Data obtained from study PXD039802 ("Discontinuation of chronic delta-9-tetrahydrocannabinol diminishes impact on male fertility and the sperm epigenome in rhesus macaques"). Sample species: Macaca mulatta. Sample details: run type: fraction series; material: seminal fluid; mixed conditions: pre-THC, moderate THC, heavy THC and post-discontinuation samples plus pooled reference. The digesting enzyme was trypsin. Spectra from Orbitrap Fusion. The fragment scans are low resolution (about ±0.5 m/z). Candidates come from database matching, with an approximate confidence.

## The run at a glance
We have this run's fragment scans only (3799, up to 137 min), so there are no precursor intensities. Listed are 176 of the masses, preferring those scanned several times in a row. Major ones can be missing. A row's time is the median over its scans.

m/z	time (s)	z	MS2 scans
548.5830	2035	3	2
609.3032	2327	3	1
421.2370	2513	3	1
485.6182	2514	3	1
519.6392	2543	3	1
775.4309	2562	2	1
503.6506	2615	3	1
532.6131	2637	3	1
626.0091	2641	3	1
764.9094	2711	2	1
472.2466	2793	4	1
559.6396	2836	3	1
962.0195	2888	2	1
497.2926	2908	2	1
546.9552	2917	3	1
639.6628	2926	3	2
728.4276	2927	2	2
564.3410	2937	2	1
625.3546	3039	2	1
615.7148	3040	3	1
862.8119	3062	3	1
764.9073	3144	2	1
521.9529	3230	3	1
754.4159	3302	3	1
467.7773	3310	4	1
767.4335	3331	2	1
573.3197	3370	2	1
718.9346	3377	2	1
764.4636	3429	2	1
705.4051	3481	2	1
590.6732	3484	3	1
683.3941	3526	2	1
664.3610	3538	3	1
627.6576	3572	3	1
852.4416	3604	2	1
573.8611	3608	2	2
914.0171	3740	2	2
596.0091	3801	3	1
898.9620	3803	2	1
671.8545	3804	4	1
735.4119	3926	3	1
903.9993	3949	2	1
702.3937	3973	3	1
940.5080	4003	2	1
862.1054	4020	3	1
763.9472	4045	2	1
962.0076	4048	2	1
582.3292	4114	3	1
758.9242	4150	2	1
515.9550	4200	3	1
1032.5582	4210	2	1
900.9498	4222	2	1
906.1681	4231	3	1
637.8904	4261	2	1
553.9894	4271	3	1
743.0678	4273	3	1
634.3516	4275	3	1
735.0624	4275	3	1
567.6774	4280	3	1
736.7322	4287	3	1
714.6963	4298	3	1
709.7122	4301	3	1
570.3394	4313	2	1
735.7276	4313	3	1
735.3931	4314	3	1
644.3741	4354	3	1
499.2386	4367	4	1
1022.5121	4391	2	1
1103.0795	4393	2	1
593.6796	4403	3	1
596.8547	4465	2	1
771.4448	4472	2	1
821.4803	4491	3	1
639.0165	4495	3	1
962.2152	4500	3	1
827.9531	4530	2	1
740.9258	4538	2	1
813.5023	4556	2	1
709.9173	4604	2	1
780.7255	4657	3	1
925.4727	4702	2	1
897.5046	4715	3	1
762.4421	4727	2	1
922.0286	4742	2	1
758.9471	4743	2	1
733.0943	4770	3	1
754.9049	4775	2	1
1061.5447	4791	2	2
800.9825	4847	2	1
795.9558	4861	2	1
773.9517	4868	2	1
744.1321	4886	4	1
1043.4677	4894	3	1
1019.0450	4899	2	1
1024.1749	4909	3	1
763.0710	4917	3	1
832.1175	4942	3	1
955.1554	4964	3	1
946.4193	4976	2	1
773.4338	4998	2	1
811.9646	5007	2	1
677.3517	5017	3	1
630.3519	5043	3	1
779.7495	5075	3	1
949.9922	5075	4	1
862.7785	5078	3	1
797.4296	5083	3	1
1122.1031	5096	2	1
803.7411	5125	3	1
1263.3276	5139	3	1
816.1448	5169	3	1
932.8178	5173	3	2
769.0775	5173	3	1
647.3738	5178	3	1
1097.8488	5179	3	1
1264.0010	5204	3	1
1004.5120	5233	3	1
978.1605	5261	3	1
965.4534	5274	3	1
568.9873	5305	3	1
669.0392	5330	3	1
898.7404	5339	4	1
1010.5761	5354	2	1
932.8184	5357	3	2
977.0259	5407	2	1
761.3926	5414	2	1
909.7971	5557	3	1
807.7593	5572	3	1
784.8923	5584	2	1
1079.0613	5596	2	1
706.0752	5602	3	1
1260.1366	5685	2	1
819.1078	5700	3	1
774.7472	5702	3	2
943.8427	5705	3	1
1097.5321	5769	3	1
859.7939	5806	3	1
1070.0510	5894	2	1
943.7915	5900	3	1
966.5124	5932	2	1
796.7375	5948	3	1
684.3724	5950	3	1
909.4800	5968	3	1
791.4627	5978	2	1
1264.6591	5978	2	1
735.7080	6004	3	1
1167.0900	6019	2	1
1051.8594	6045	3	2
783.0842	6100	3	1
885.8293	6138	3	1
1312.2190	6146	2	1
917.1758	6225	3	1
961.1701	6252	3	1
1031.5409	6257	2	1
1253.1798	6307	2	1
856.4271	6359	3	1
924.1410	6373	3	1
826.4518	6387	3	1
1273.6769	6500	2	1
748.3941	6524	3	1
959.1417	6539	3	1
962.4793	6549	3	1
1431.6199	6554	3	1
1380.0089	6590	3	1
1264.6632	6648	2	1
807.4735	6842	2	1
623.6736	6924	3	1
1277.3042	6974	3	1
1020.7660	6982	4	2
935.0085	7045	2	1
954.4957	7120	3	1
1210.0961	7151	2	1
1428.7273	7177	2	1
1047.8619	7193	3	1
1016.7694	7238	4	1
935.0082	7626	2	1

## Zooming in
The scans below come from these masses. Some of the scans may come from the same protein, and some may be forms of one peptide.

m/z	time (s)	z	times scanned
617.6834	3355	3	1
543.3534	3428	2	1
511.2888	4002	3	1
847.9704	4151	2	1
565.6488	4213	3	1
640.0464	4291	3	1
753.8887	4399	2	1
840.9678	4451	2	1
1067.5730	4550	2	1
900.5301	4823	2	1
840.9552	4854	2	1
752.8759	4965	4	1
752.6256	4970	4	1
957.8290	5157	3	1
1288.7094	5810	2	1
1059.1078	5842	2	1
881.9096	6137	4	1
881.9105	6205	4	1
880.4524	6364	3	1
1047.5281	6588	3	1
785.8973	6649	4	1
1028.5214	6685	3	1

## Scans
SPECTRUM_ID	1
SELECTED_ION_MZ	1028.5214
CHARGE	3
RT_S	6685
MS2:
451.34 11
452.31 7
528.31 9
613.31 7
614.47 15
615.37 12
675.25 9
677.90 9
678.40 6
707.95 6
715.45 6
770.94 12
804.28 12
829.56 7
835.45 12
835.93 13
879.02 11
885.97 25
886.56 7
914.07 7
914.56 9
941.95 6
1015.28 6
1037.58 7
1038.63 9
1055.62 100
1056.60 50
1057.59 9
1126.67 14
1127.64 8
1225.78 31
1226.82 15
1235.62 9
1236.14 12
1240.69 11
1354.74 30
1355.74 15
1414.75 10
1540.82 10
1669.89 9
Ions assigned: y1 at 451.34, y2 at 614.47, y3 at 715.45, y4 at 829.56, y6 at 1055.62, y6^2 at 528.31, y8 at 1240.69, y10 at 1414.75, y10^2 at 707.95, b5 at 914.56, b7 at 1126.67, b8 at 1225.78, b8^2 at 613.31, b9 at 1354.74, b9^2 at 677.90, b10 at 1540.82, b10^2 at 770.94, b11 at 1669.89, b11^2 at 835.45, b12^2 at 879.02, b15^2 at 1015.28, y6-18 at 1037.58, y6-17 at 1038.63, b14-18^2 at 941.95, a5 at 886.56, y6+i at 1056.60, b7+i at 1127.64, b8+i at 1226.82, b9+i at 1355.74
Best hit: [TMTpro]-FYPSDIVVEWESSGQPENTYK[TMTpro]
Est. probability: 0.99
Source protein: IGHG1*03 (IGHG1, A0AA48P936)

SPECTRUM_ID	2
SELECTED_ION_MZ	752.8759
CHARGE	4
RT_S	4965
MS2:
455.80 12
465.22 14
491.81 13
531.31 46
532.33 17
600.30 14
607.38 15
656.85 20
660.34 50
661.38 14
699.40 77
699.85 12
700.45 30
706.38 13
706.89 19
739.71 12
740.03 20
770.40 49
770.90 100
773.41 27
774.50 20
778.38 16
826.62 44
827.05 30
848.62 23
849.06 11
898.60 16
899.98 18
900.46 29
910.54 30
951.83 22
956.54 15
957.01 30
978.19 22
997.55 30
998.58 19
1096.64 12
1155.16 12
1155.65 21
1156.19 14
Ions assigned: y5 at 531.31, y6 at 660.34, y7 at 773.41, y8 at 910.54, y8^2 at 455.80, y9 at 997.55, y10 at 1096.64, y18^2 at 978.19, y22^2 at 1155.16, y22^3 at 770.40, b1 at 465.22, b3 at 699.40, b6^2 at 491.81, b8^2 at 607.38, b9^2 at 656.85, b10^2 at 706.38, b14^2 at 899.98, b15^2 at 956.54, b20^3 at 826.62, b12^2 or b4-18 at 778.38, y16^2 or y24^3 at 848.62, y5+i at 532.33, y6+i at 661.38, y9+i at 998.58
Best hit: [TMTpro]-C[Carbamidomethyl]PHPGEAC[Carbamidomethyl]VVSGWGLVSHIEPGTTR at M+1
Est. probability: 0.99
Source protein: Peptidase S1 domain-containing protein (EGK_10941, A0A8J8YBV7)

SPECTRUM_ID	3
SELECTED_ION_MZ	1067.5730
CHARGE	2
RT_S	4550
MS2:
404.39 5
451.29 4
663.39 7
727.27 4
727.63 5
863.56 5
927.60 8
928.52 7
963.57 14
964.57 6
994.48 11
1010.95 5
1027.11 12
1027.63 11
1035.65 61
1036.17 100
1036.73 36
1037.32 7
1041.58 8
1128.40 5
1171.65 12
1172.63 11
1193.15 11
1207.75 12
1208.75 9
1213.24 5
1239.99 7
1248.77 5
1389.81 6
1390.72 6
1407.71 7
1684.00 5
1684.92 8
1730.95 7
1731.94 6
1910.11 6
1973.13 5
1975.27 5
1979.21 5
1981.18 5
Ions assigned: y1 at 451.29, y3 at 727.63, y5 at 927.60, y7 at 1171.65, y12 at 1730.95, b1 at 404.39, b6 at 963.57, b8 at 1207.75, b10 at 1407.71, b12 at 1684.00, b10-18 at 1389.81, b6+i at 964.57, y7+i at 1172.63, b8+i at 1208.75, y12+i at 1731.94
Best hit: [TMTpro]-VTTNQDMLSIM[Oxidation]EK[TMTpro]
Est. probability: 0.90
Source protein: Plasma protease C1 inhibitor (SERPING1, F7F4G6)

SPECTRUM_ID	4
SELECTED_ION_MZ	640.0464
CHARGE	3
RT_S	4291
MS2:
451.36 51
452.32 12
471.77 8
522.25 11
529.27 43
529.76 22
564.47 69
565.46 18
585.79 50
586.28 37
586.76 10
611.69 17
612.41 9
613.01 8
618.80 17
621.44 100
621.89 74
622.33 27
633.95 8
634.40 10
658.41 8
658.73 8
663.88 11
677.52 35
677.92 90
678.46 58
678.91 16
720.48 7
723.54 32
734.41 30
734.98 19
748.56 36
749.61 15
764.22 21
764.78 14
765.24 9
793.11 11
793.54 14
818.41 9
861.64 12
Ions assigned: y1 at 451.36, y2 at 564.47, y3 at 677.52, y4 at 748.56, y5 at 861.64, b3 at 634.40, b6^2 at 471.77, b7^2 at 529.27, b8^2 at 585.79, b9^2 at 621.44, b10^2 at 677.92, b11^2 at 734.41, y9-18^2 at 633.95, b9-18^2 at 612.41, y1+i at 452.32, y2+i at 565.46, y4+i at 749.61
Best hit: [TMTpro]-ISEGNHDIALIK[TMTpro]
Est. probability: 0.99
Source protein: Plasma kallikrein (KLKB1, A0A1D5Q7U7)

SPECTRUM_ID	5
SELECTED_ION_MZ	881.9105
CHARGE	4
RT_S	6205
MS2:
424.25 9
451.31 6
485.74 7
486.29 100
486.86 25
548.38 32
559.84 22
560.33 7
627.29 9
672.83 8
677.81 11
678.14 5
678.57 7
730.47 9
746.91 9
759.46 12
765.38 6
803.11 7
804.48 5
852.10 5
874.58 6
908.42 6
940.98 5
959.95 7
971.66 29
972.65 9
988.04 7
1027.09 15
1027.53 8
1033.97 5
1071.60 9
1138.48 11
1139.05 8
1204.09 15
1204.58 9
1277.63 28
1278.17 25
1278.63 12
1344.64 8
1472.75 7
Ions assigned: y1 at 451.31, y2 at 548.38, y5 at 874.58, y6 at 971.66, y7^2 at 559.84, y10^2 at 730.47, y13^2 at 940.98, y15^2 at 1027.09, b5 at 908.42, b6 at 1071.60, b8 at 1344.64, b9 at 1472.75, b10^2 at 765.38, b13^2 at 959.95, b17^2 at 1204.09, b18^2 at 1277.63, y4-18 at 759.46, y6^2 or b2-18 at 486.29, b16^2 or y17-18^2 at 1138.48, y6+i at 972.65
Best hit: [TMTpro]-AQC[Carbamidomethyl]DEYC[Carbamidomethyl]IQGDNC[Carbamidomethyl]FPIMFPPNDPK[TMTpro]
Est. probability: 0.90
Source protein: Lactoperoxidase (LPO, F7BAC5)

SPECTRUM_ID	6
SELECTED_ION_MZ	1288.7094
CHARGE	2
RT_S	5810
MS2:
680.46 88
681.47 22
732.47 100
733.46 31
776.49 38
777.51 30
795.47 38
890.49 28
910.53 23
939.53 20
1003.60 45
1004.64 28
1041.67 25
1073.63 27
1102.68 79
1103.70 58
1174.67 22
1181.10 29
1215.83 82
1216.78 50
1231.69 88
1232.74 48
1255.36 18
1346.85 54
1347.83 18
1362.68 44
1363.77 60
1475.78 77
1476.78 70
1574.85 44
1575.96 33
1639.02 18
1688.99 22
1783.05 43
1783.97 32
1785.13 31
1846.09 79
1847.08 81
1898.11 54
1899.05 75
Ions assigned: -
Best hit: no reliable match

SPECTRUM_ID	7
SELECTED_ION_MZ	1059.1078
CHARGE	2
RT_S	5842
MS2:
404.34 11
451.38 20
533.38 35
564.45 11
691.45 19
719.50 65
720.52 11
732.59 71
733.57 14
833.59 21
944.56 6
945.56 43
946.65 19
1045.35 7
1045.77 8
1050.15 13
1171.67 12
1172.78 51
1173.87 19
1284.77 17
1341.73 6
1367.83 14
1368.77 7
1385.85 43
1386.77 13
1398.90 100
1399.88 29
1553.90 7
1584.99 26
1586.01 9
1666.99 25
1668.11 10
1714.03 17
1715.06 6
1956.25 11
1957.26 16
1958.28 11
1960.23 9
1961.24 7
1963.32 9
Ions assigned: y1 at 451.38, y2 at 564.45, y4 at 732.59, y5 at 833.59, y8 at 1172.78, y10 at 1398.90, y11 at 1584.99, y12 at 1714.03, b1 at 404.34, b2 at 533.38, b3 at 719.50, b5 at 945.56, b7 at 1171.67, b8 at 1284.77, b9 at 1385.85, b11 at 1553.90, b12 at 1666.99, b9-18 at 1367.83, a3 at 691.45, p-18^2 at 1050.15, b3+i at 720.52, y4+i at 733.57, y8+i at 1173.87, b9+i at 1386.77, y10+i at 1399.88, y11+i at 1586.01, b12+i at 1668.11, y12+i at 1715.06
Best hit: [TMTpro]-VEWPEPELTPAIK[TMTpro]
Est. probability: 0.99
Source protein: Claudin-23 (CLDN23, A0A5F8AEJ2)

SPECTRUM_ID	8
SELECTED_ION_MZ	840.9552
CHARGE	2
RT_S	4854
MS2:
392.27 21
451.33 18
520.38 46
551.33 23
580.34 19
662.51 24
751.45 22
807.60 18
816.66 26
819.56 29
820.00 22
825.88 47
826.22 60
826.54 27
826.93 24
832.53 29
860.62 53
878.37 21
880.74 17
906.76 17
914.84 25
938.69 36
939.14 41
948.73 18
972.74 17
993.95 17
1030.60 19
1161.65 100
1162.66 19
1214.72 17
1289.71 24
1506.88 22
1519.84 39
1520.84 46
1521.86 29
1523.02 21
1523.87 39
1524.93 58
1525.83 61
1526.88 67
Ions assigned: y4 at 580.34, y7 at 878.37, y9 at 1161.65, y10 at 1289.71, b1 at 392.27, b2 at 520.38, b6 at 1030.60, b8 at 1214.72, b10 at 1506.88, y9+i at 1162.66
Best hit: [TMTpro]-SQPWQVALYER
Est. probability: 0.99
Source protein: Peptidase S1 domain-containing protein (EGK_10941, A0A8J8YBV7)

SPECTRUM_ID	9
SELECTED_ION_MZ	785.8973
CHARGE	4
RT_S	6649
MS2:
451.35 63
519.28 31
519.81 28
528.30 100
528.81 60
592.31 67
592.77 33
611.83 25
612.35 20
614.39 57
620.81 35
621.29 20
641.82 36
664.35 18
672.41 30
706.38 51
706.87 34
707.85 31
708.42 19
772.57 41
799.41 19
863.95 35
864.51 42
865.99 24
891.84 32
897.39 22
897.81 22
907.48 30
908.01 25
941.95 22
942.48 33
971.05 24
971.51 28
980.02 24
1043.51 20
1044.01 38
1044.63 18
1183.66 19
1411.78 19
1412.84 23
Against scan 1, the neutral mass is about 57.02 Da heavier. Shared peaks include scan 1's y1, y2 and y6^2. Shifted by that mass, divided by the ion's charge: scan 1's b5 to 971.51 (b6 here), b9 to 1411.78 (b10 here), b10^2 to 799.41 (b11^2 here), b11^2 to 863.95 (b12^2 here), b12^2 to 907.48 (b13^2 here).
Ions assigned: y1 at 451.35, y2 at 614.39, y6^2 at 528.30, y8^2 at 620.81, y9^2 at 664.35, y11^2 at 772.57, b3 at 672.41, b6 at 971.51, b10 at 1411.78, b11^2 at 799.41, b12^2 at 863.95, b13^2 at 907.48, b16^2 at 1044.01, b14-18^2 at 941.95, y7^2 or b8^2 at 592.31, y7 or b8 at 1183.66
Best hit: [TMTpro]-GFYPSDIVVEWESSGQPENTYK[TMTpro]
Est. probability: 0.99
Source protein: IGHG1*03 (IGHG1, A0AA48P936)

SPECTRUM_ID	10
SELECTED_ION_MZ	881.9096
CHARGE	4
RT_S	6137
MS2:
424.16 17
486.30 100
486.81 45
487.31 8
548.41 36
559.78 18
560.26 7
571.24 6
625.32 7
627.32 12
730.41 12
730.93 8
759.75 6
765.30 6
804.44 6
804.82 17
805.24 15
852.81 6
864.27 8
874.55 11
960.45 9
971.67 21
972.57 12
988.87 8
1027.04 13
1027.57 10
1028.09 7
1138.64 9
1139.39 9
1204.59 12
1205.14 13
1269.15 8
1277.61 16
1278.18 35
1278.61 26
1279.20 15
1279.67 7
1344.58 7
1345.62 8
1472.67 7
Same precursor as scan 5. Recurring here: that scan's b10^2, b18^2, y2, y5, y6, y7^2, y10^2 and y15^2.
Ions assigned: y2 at 548.41, y5 at 874.55, y6 at 971.67, y7^2 at 559.78, y8^2 at 625.32, y10^2 at 730.41, y15^2 at 1027.04, b8 at 1344.58, b9 at 1472.67, b10^2 at 765.30, b18^2 at 1277.61, y9-17 at 1345.62, b2-18 or y6^2 at 486.30, b16^2 or y17-18^2 at 1138.64, y6+i at 972.57
Best hit: [TMTpro]-AQC[Carbamidomethyl]DEYC[Carbamidomethyl]IQGDNC[Carbamidomethyl]FPIMFPPNDPK[TMTpro]
Est. probability: 0.90
Source protein: Lactoperoxidase (LPO, F7BAC5)

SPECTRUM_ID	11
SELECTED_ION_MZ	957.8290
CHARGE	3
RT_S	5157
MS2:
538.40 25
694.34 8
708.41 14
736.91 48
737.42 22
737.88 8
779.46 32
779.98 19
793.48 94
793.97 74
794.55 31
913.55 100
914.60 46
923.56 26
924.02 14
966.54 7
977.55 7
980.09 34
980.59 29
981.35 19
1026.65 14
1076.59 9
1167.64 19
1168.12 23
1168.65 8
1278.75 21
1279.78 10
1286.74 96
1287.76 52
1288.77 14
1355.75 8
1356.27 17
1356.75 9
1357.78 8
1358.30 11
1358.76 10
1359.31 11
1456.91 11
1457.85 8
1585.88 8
Ions assigned: y2 at 538.40, y5 at 913.55, y6 at 1026.65, y8 at 1286.74, y10 at 1456.91, b6 at 977.55, b9 at 1278.75, b10^2 at 708.41, b11^2 at 736.91, b12 at 1585.88, b12^2 at 793.48, b14^2 at 923.56, b15^2 at 980.09, b18^2 at 1167.64, b7 or y16^2 at 1076.59, y5+i at 914.60, b9+i at 1279.78, y8+i at 1287.76, y10+i at 1457.85
Best hit: [TMTpro]-MAVNQEVSDHGLPYLPYDSK[TMTpro]
Est. probability: 0.90
Source protein: Lactoperoxidase (LPO, F7BAC5)

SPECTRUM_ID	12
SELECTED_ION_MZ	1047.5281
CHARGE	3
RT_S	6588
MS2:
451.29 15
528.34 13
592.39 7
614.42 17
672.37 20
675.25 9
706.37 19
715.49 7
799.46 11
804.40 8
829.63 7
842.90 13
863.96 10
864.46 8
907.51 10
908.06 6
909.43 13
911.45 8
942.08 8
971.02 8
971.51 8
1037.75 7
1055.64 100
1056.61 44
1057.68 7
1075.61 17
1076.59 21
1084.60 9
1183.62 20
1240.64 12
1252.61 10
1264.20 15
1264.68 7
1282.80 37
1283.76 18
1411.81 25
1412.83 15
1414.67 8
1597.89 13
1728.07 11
Same neutral mass as scan 9, at another charge. The peaks in common include that scan's b6, b10, b11^2, b12^2, b13^2, y1, y2 and y6^2.
Ions assigned: y1 at 451.29, y2 at 614.42, y3 at 715.49, y4 at 829.63, y6 at 1055.64, y6^2 at 528.34, y8 at 1240.64, y10 at 1414.67, b3 at 672.37, b6 at 971.51, b7 at 1084.60, b9 at 1282.80, b10 at 1411.81, b10^2 at 706.37, b11 at 1597.89, b11^2 at 799.46, b12^2 at 863.96, b13^2 at 907.51, b20^2 at 1264.20, y6-18 at 1037.75, y16-18^2 at 1076.59, b9-18 at 1264.68, b14-18^2 at 942.08, y7 or b8 at 1183.62, y6+i at 1056.61, b9+i at 1283.76, b10+i at 1412.83
Best hit: [TMTpro]-GFYPSDIVVEWESSGQPENTYK[TMTpro]
Est. probability: 0.99
Source protein: IGHG1*03 (IGHG1, A0AA48P936)

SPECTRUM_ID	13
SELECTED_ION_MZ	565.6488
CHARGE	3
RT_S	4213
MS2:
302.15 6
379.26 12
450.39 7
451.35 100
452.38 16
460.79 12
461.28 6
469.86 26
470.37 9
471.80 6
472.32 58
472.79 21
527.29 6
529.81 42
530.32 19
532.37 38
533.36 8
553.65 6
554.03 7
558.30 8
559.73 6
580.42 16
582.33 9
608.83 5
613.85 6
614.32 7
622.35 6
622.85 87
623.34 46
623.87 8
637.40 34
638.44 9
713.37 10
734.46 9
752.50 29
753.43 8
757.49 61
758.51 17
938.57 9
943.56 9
Ions assigned: y1 at 451.35, y2 at 580.42, y3 at 637.40, y4 at 752.50, y5 at 938.57, y5^2 at 469.86, y7^2 at 582.33, b2 at 532.37, b4 at 757.49, b4^2 at 379.26, b5 at 943.56, b5^2 at 472.32, b6^2 at 529.81, b7^2 at 558.30, b8^2 at 622.85, y4-18 at 734.46, y5-18^2 at 460.79, b8-18^2 at 613.85, p-18^3 at 559.73, y1+i at 452.38, b2+i at 533.36, y3+i at 638.44, y4+i at 753.43, b4+i at 758.51
Best hit: [TMTpro]-LNPQWDGEK[TMTpro]
Est. probability: 0.99
Source protein: Lactoperoxidase (LPO, F7BAC5)

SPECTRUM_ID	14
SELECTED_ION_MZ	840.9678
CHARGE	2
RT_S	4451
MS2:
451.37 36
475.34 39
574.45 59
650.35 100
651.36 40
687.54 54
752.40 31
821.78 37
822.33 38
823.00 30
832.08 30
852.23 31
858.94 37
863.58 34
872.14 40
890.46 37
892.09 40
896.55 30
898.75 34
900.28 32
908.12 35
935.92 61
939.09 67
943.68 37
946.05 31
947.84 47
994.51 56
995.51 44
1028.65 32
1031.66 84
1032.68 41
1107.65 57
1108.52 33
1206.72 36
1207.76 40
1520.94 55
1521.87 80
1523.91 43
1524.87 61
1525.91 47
Ions assigned: y6 at 650.35, y8 at 822.33, y10 at 994.51, y11 at 1107.65, y12 at 1206.72, b2 at 475.34, b3 at 574.45, b4 at 687.54, b8 at 1031.66, p-18^2 at 832.08, y6+i at 651.36, y10+i at 995.51, b8+i at 1032.68, y11+i at 1108.52
Best hit: [TMTpro]-GIVIATGDSTVMGR
Est. probability: 0.90
Source protein: Sodium/potassium-transporting ATPase subunit alpha (EGK_01498, A0A8J8YDU7)

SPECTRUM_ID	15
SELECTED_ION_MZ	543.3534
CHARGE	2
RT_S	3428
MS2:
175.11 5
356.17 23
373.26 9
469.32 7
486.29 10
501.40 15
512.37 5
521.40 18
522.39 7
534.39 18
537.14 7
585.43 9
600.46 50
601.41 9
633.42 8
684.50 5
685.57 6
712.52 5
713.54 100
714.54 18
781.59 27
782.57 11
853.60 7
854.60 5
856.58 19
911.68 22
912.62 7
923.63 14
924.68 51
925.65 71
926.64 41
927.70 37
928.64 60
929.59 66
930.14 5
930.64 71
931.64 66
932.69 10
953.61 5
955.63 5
Ions assigned: y1 at 175.11, y3 at 373.26, y4 at 486.29, y5 at 585.43, y6 at 684.50, b2 at 501.40, b3 at 600.46, b4 at 713.54, b6 at 911.68, y3-17 at 356.17, y4-17 at 469.32, a4 at 685.57, p-18^2 at 534.39, b3+i at 601.41, b4+i at 714.54, b6+i at 912.62
Best hit: [TMTpro]-PVVLPTR
Est. probability: 0.99
Source protein: Peptidase S1 domain-containing protein (EGK_10941, A0A8J8YBV7)

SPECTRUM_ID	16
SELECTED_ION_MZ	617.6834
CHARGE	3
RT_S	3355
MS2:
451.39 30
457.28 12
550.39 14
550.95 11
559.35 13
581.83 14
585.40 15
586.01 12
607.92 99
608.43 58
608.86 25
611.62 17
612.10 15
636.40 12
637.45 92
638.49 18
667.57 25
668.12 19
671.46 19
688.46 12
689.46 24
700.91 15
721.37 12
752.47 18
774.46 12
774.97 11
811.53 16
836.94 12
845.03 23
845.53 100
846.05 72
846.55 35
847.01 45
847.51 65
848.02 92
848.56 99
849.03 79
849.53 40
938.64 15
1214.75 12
Relative to scan 13, the neutral mass is about 156.10 Da heavier. Shared peaks include that scan's y1, y3, y4 and y5. Shifted by that mass, divided by the ion's charge: scan 13's b2 to 688.46 (b3 here), b4^2 to 457.28 (b5^2 here), b5^2 to 550.39 (b6^2 here), b6^2 to 607.92 (b7^2 here), b7^2 to 636.40 (b8^2 here).
Ions assigned: y1 at 451.39, y3 at 637.45, y4 at 752.47, y5 at 938.64, b3 at 688.46, b5^2 at 457.28, b6^2 at 550.39, b7 at 1214.75, b7^2 at 607.92, b8^2 at 636.40, b9^2 at 700.91, b3-17 at 671.46, p-18^3 at 612.10, y3+i at 638.49
Best hit: [TMTpro]-RLNPQWDGEK[TMTpro]
Est. probability: 0.99
Source protein: Lactoperoxidase (LPO, F7BAC5)

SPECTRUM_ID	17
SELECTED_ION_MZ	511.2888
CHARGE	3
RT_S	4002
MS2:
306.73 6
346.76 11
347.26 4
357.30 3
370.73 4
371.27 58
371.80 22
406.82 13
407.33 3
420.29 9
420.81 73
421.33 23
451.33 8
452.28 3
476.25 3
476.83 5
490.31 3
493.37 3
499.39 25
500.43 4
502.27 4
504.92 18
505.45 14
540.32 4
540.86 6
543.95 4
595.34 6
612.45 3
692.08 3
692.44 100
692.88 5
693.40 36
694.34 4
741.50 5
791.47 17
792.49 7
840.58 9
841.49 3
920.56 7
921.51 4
Ions assigned: y3 at 421.33, y5 at 595.34, y6 at 692.44, y6^2 at 346.76, y7 at 791.47, y8 at 920.56, b2 at 499.39, b3 at 612.45, b3^2 at 306.73, b4 at 741.50, b4^2 at 371.27, b5 at 840.58, b5^2 at 420.81, y4-18 at 490.31, p-18^3 at 505.45, b2+i at 500.43, y7+i at 792.49, b5+i at 841.49, y8+i at 921.51
Best hit: [TMTpro]-GHLEVPSSVFR
Est. probability: 0.99
Source protein: Lactoperoxidase (LPO, F7BAC5)

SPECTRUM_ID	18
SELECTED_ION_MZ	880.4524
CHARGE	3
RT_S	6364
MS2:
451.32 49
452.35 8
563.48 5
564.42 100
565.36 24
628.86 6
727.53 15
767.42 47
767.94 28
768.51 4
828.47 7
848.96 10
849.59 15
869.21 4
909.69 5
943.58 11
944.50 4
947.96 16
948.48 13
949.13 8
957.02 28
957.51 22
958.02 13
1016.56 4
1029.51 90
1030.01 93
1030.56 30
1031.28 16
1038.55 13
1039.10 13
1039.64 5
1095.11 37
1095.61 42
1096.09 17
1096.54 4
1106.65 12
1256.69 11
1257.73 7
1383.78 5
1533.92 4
Ions assigned: y1 at 451.32, y2 at 564.42, y3 at 727.53, y4 at 828.47, y5 at 943.58, y6 at 1106.65, y8 at 1383.78, b8 at 1256.69, b8^2 at 628.86, b10 at 1533.92, b10^2 at 767.42, b11^2 at 848.96, b13^2 at 957.02, b14^2 at 1038.55, b15^2 at 1095.11, b13-18^2 at 947.96, b14-18^2 at 1029.51, y1+i at 452.35, y2+i at 565.36, y5+i at 944.50, b8+i at 1257.73
Best hit: [TMTpro]-AAFYEEQINYYDTYIK[TMTpro]
Est. probability: 0.99
Source protein: IQ motif containing GTPase activating protein 2 (IQGAP2, A0A5F7ZIQ2)

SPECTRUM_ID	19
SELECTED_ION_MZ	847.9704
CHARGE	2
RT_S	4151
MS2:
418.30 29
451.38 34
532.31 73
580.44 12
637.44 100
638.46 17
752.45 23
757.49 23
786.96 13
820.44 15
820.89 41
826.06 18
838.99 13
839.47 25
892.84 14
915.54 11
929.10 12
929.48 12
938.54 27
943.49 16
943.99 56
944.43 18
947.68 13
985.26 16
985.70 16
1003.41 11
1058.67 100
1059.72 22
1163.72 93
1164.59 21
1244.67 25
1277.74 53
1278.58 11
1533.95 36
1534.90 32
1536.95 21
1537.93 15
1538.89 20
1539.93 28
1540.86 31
Same neutral mass as scan 13, at another charge. The peaks in common include scan 13's b2, b4, b5, y1, y2, y3, y4 and y5.
Ions assigned: y1 at 451.38, y2 at 580.44, y3 at 637.44, y4 at 752.45, y5 at 938.54, y7 at 1163.72, y8 at 1277.74, b1 at 418.30, b2 at 532.31, b4 at 757.49, b5 at 943.49, b6 at 1058.67, b8 at 1244.67, a5 at 915.54, p-18^2 at 838.99, y3+i at 638.46, b6+i at 1059.72, y7+i at 1164.59, y8+i at 1278.58
Best hit: [TMTpro]-LNPQWDGEK[TMTpro]
Est. probability: 0.99
Source protein: Lactoperoxidase (LPO, F7BAC5)

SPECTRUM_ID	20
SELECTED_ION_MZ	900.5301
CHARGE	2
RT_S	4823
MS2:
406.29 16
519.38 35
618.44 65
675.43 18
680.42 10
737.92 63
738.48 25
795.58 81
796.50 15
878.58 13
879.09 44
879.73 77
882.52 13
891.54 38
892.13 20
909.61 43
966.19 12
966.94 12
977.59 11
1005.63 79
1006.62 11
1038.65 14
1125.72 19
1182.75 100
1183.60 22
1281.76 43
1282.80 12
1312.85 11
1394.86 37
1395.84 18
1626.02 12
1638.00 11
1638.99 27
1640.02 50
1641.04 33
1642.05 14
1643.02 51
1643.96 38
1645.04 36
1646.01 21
Ions assigned: y7 at 795.58, y8 at 909.61, y9 at 1038.65, y10 at 1125.72, y11 at 1182.75, y12 at 1281.76, y13 at 1394.86, b1 at 406.29, b2 at 519.38, b3 at 618.44, b4 at 675.43, b7 at 1005.63, b10 at 1312.85, b13 at 1626.02, y6-18 at 680.42, a7 at 977.59, y7+i at 796.50, b7+i at 1006.62, y11+i at 1183.60, y12+i at 1282.80
Best hit: [TMTpro]-TLVGSENPPLTVIR
Est. probability: 0.99
Source protein: IQ motif containing GTPase activating protein 2 (IQGAP2, A0A5F7ZIQ2)

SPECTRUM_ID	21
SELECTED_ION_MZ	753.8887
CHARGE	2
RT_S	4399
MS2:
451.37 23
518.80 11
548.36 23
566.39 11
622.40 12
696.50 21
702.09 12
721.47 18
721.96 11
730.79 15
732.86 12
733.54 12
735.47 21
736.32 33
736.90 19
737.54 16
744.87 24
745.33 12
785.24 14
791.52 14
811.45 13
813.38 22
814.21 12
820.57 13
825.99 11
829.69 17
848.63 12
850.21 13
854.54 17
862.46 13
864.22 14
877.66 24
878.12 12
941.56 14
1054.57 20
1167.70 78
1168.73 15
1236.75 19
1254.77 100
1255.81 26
Ions assigned: b5 at 854.54, b7 at 1054.57, b8 at 1167.70, b9 at 1254.77, b9-18 at 1236.75, b2-18 or y5-18 at 548.36, b2 or y5 at 566.39, y9 or b6 at 941.56, p-18^2 at 744.87, b8+i at 1168.73, b9+i at 1255.81
Best hit: [TMTpro]-FNC[Carbamidomethyl]GASLISPH
Est. probability: 0.95
Source protein: Peptidase S1 domain-containing protein (EGK_10941, A0A8J8YBV7)

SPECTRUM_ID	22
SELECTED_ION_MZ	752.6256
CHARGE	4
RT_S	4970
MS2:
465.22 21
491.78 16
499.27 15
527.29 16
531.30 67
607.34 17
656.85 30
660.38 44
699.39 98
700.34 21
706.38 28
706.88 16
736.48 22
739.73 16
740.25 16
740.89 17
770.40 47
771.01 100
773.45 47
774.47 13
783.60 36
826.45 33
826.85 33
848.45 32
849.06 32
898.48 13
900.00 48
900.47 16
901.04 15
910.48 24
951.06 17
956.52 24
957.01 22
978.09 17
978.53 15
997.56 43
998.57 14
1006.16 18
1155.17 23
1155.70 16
Ions assigned: y5 at 531.30, y6 at 660.38, y7 at 773.45, y8 at 910.48, y9 at 997.56, y9^2 at 499.27, y16^2 at 848.45, y18^2 at 978.09, y22^2 at 1155.17, y22^3 at 770.40, b1 at 465.22, b3 at 699.39, b6^2 at 491.78, b8^2 at 607.34, b9^2 at 656.85, b10^2 at 706.38, b14^2 at 900.00, b15^2 at 956.52, b16^2 at 1006.16, b19^3 at 783.60, b20^3 at 826.45, b7^2 or y15-18^3 at 527.29, b3+i at 700.34, y7+i at 774.47, y9+i at 998.57
Best hit: [TMTpro]-C[Carbamidomethyl]PHPGEAC[Carbamidomethyl]VVSGWGLVSHIEPGTTR
Est. probability: 0.99
Source protein: Peptidase S1 domain-containing protein (EGK_10941, A0A8J8YBV7)

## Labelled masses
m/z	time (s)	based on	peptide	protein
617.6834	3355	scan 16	[TMTpro]-RLNPQWDGEK[TMTpro]	LPO
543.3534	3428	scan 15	[TMTpro]-PVVLPTR	Peptidase S1 domain-containing protein (A0A8J8YBV7)
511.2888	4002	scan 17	[TMTpro]-GHLEVPSSVFR	LPO
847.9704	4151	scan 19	[TMTpro]-LNPQWDGEK[TMTpro]	LPO
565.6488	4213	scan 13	[TMTpro]-LNPQWDGEK[TMTpro]	LPO
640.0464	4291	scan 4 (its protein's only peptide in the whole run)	[TMTpro]-ISEGNHDIALIK[TMTpro]	KLKB1 (rests on one peptide)
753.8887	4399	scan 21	[TMTpro]-FNC[Carbamidomethyl]GASLISPH	Peptidase S1 domain-containing protein (A0A8J8YBV7)
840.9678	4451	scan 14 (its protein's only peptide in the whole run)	[TMTpro]-GIVIATGDSTVMGR	Sodium/potassium-transporting ATPase subunit alpha (A0A8J8YDU7) (rests on one peptide)
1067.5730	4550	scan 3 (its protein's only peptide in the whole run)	[TMTpro]-VTTNQDMLSIM[Oxidation]EK[TMTpro]	SERPING1 (rests on one peptide)
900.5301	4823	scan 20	[TMTpro]-TLVGSENPPLTVIR	IQGAP2
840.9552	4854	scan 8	[TMTpro]-SQPWQVALYER	Peptidase S1 domain-containing protein (A0A8J8YBV7)
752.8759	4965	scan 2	[TMTpro]-C[Carbamidomethyl]PHPGEAC[Carbamidomethyl]VVSGWGLVSHIEPGTTR at M+1	Peptidase S1 domain-containing protein (A0A8J8YBV7)
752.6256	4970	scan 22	[TMTpro]-C[Carbamidomethyl]PHPGEAC[Carbamidomethyl]VVSGWGLVSHIEPGTTR	Peptidase S1 domain-containing protein (A0A8J8YBV7)
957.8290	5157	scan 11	[TMTpro]-MAVNQEVSDHGLPYLPYDSK[TMTpro]	LPO
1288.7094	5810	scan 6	unassigned	-
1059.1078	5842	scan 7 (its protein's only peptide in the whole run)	[TMTpro]-VEWPEPELTPAIK[TMTpro]	CLDN23 (rests on one peptide)
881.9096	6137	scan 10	[TMTpro]-AQC[Carbamidomethyl]DEYC[Carbamidomethyl]IQGDNC[Carbamidomethyl]FPIMFPPNDPK[TMTpro]	LPO
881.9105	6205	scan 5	[TMTpro]-AQC[Carbamidomethyl]DEYC[Carbamidomethyl]IQGDNC[Carbamidomethyl]FPIMFPPNDPK[TMTpro]	LPO
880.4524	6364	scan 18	[TMTpro]-AAFYEEQINYYDTYIK[TMTpro]	IQGAP2
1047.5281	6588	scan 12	[TMTpro]-GFYPSDIVVEWESSGQPENTYK[TMTpro]	IGHG1
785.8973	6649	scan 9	[TMTpro]-GFYPSDIVVEWESSGQPENTYK[TMTpro]	IGHG1
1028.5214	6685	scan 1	[TMTpro]-FYPSDIVVEWESSGQPENTYK[TMTpro]	IGHG1

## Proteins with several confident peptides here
- Scans 1, 9 and 12: 2 peptides of IGHG1*03 (IGHG1, A0AA48P936). These scans cover residues 256-277 of its 332 residues.
- Scans 2, 8, 15, 21 and 22: 4 peptides of Peptidase S1 domain-containing protein (EGK_10941, A0A8J8YBV7). These scans cover residues 32-42, 45-55 and 124-155 of its 256 residues.
- Scans 5, 10, 11, 13, 16, 17 and 19: 5 peptides of Lactoperoxidase (LPO, F7BAC5). These scans cover residues 244-267, 330-349, 399-408 and 467-477 of its 712 residues.
- Scans 18 and 20: 2 peptides of IQ motif containing GTPase activating protein 2 (IQGAP2, A0A5F7ZIQ2). These scans cover residues 793-806 and 1453-1468 of its 1596 residues.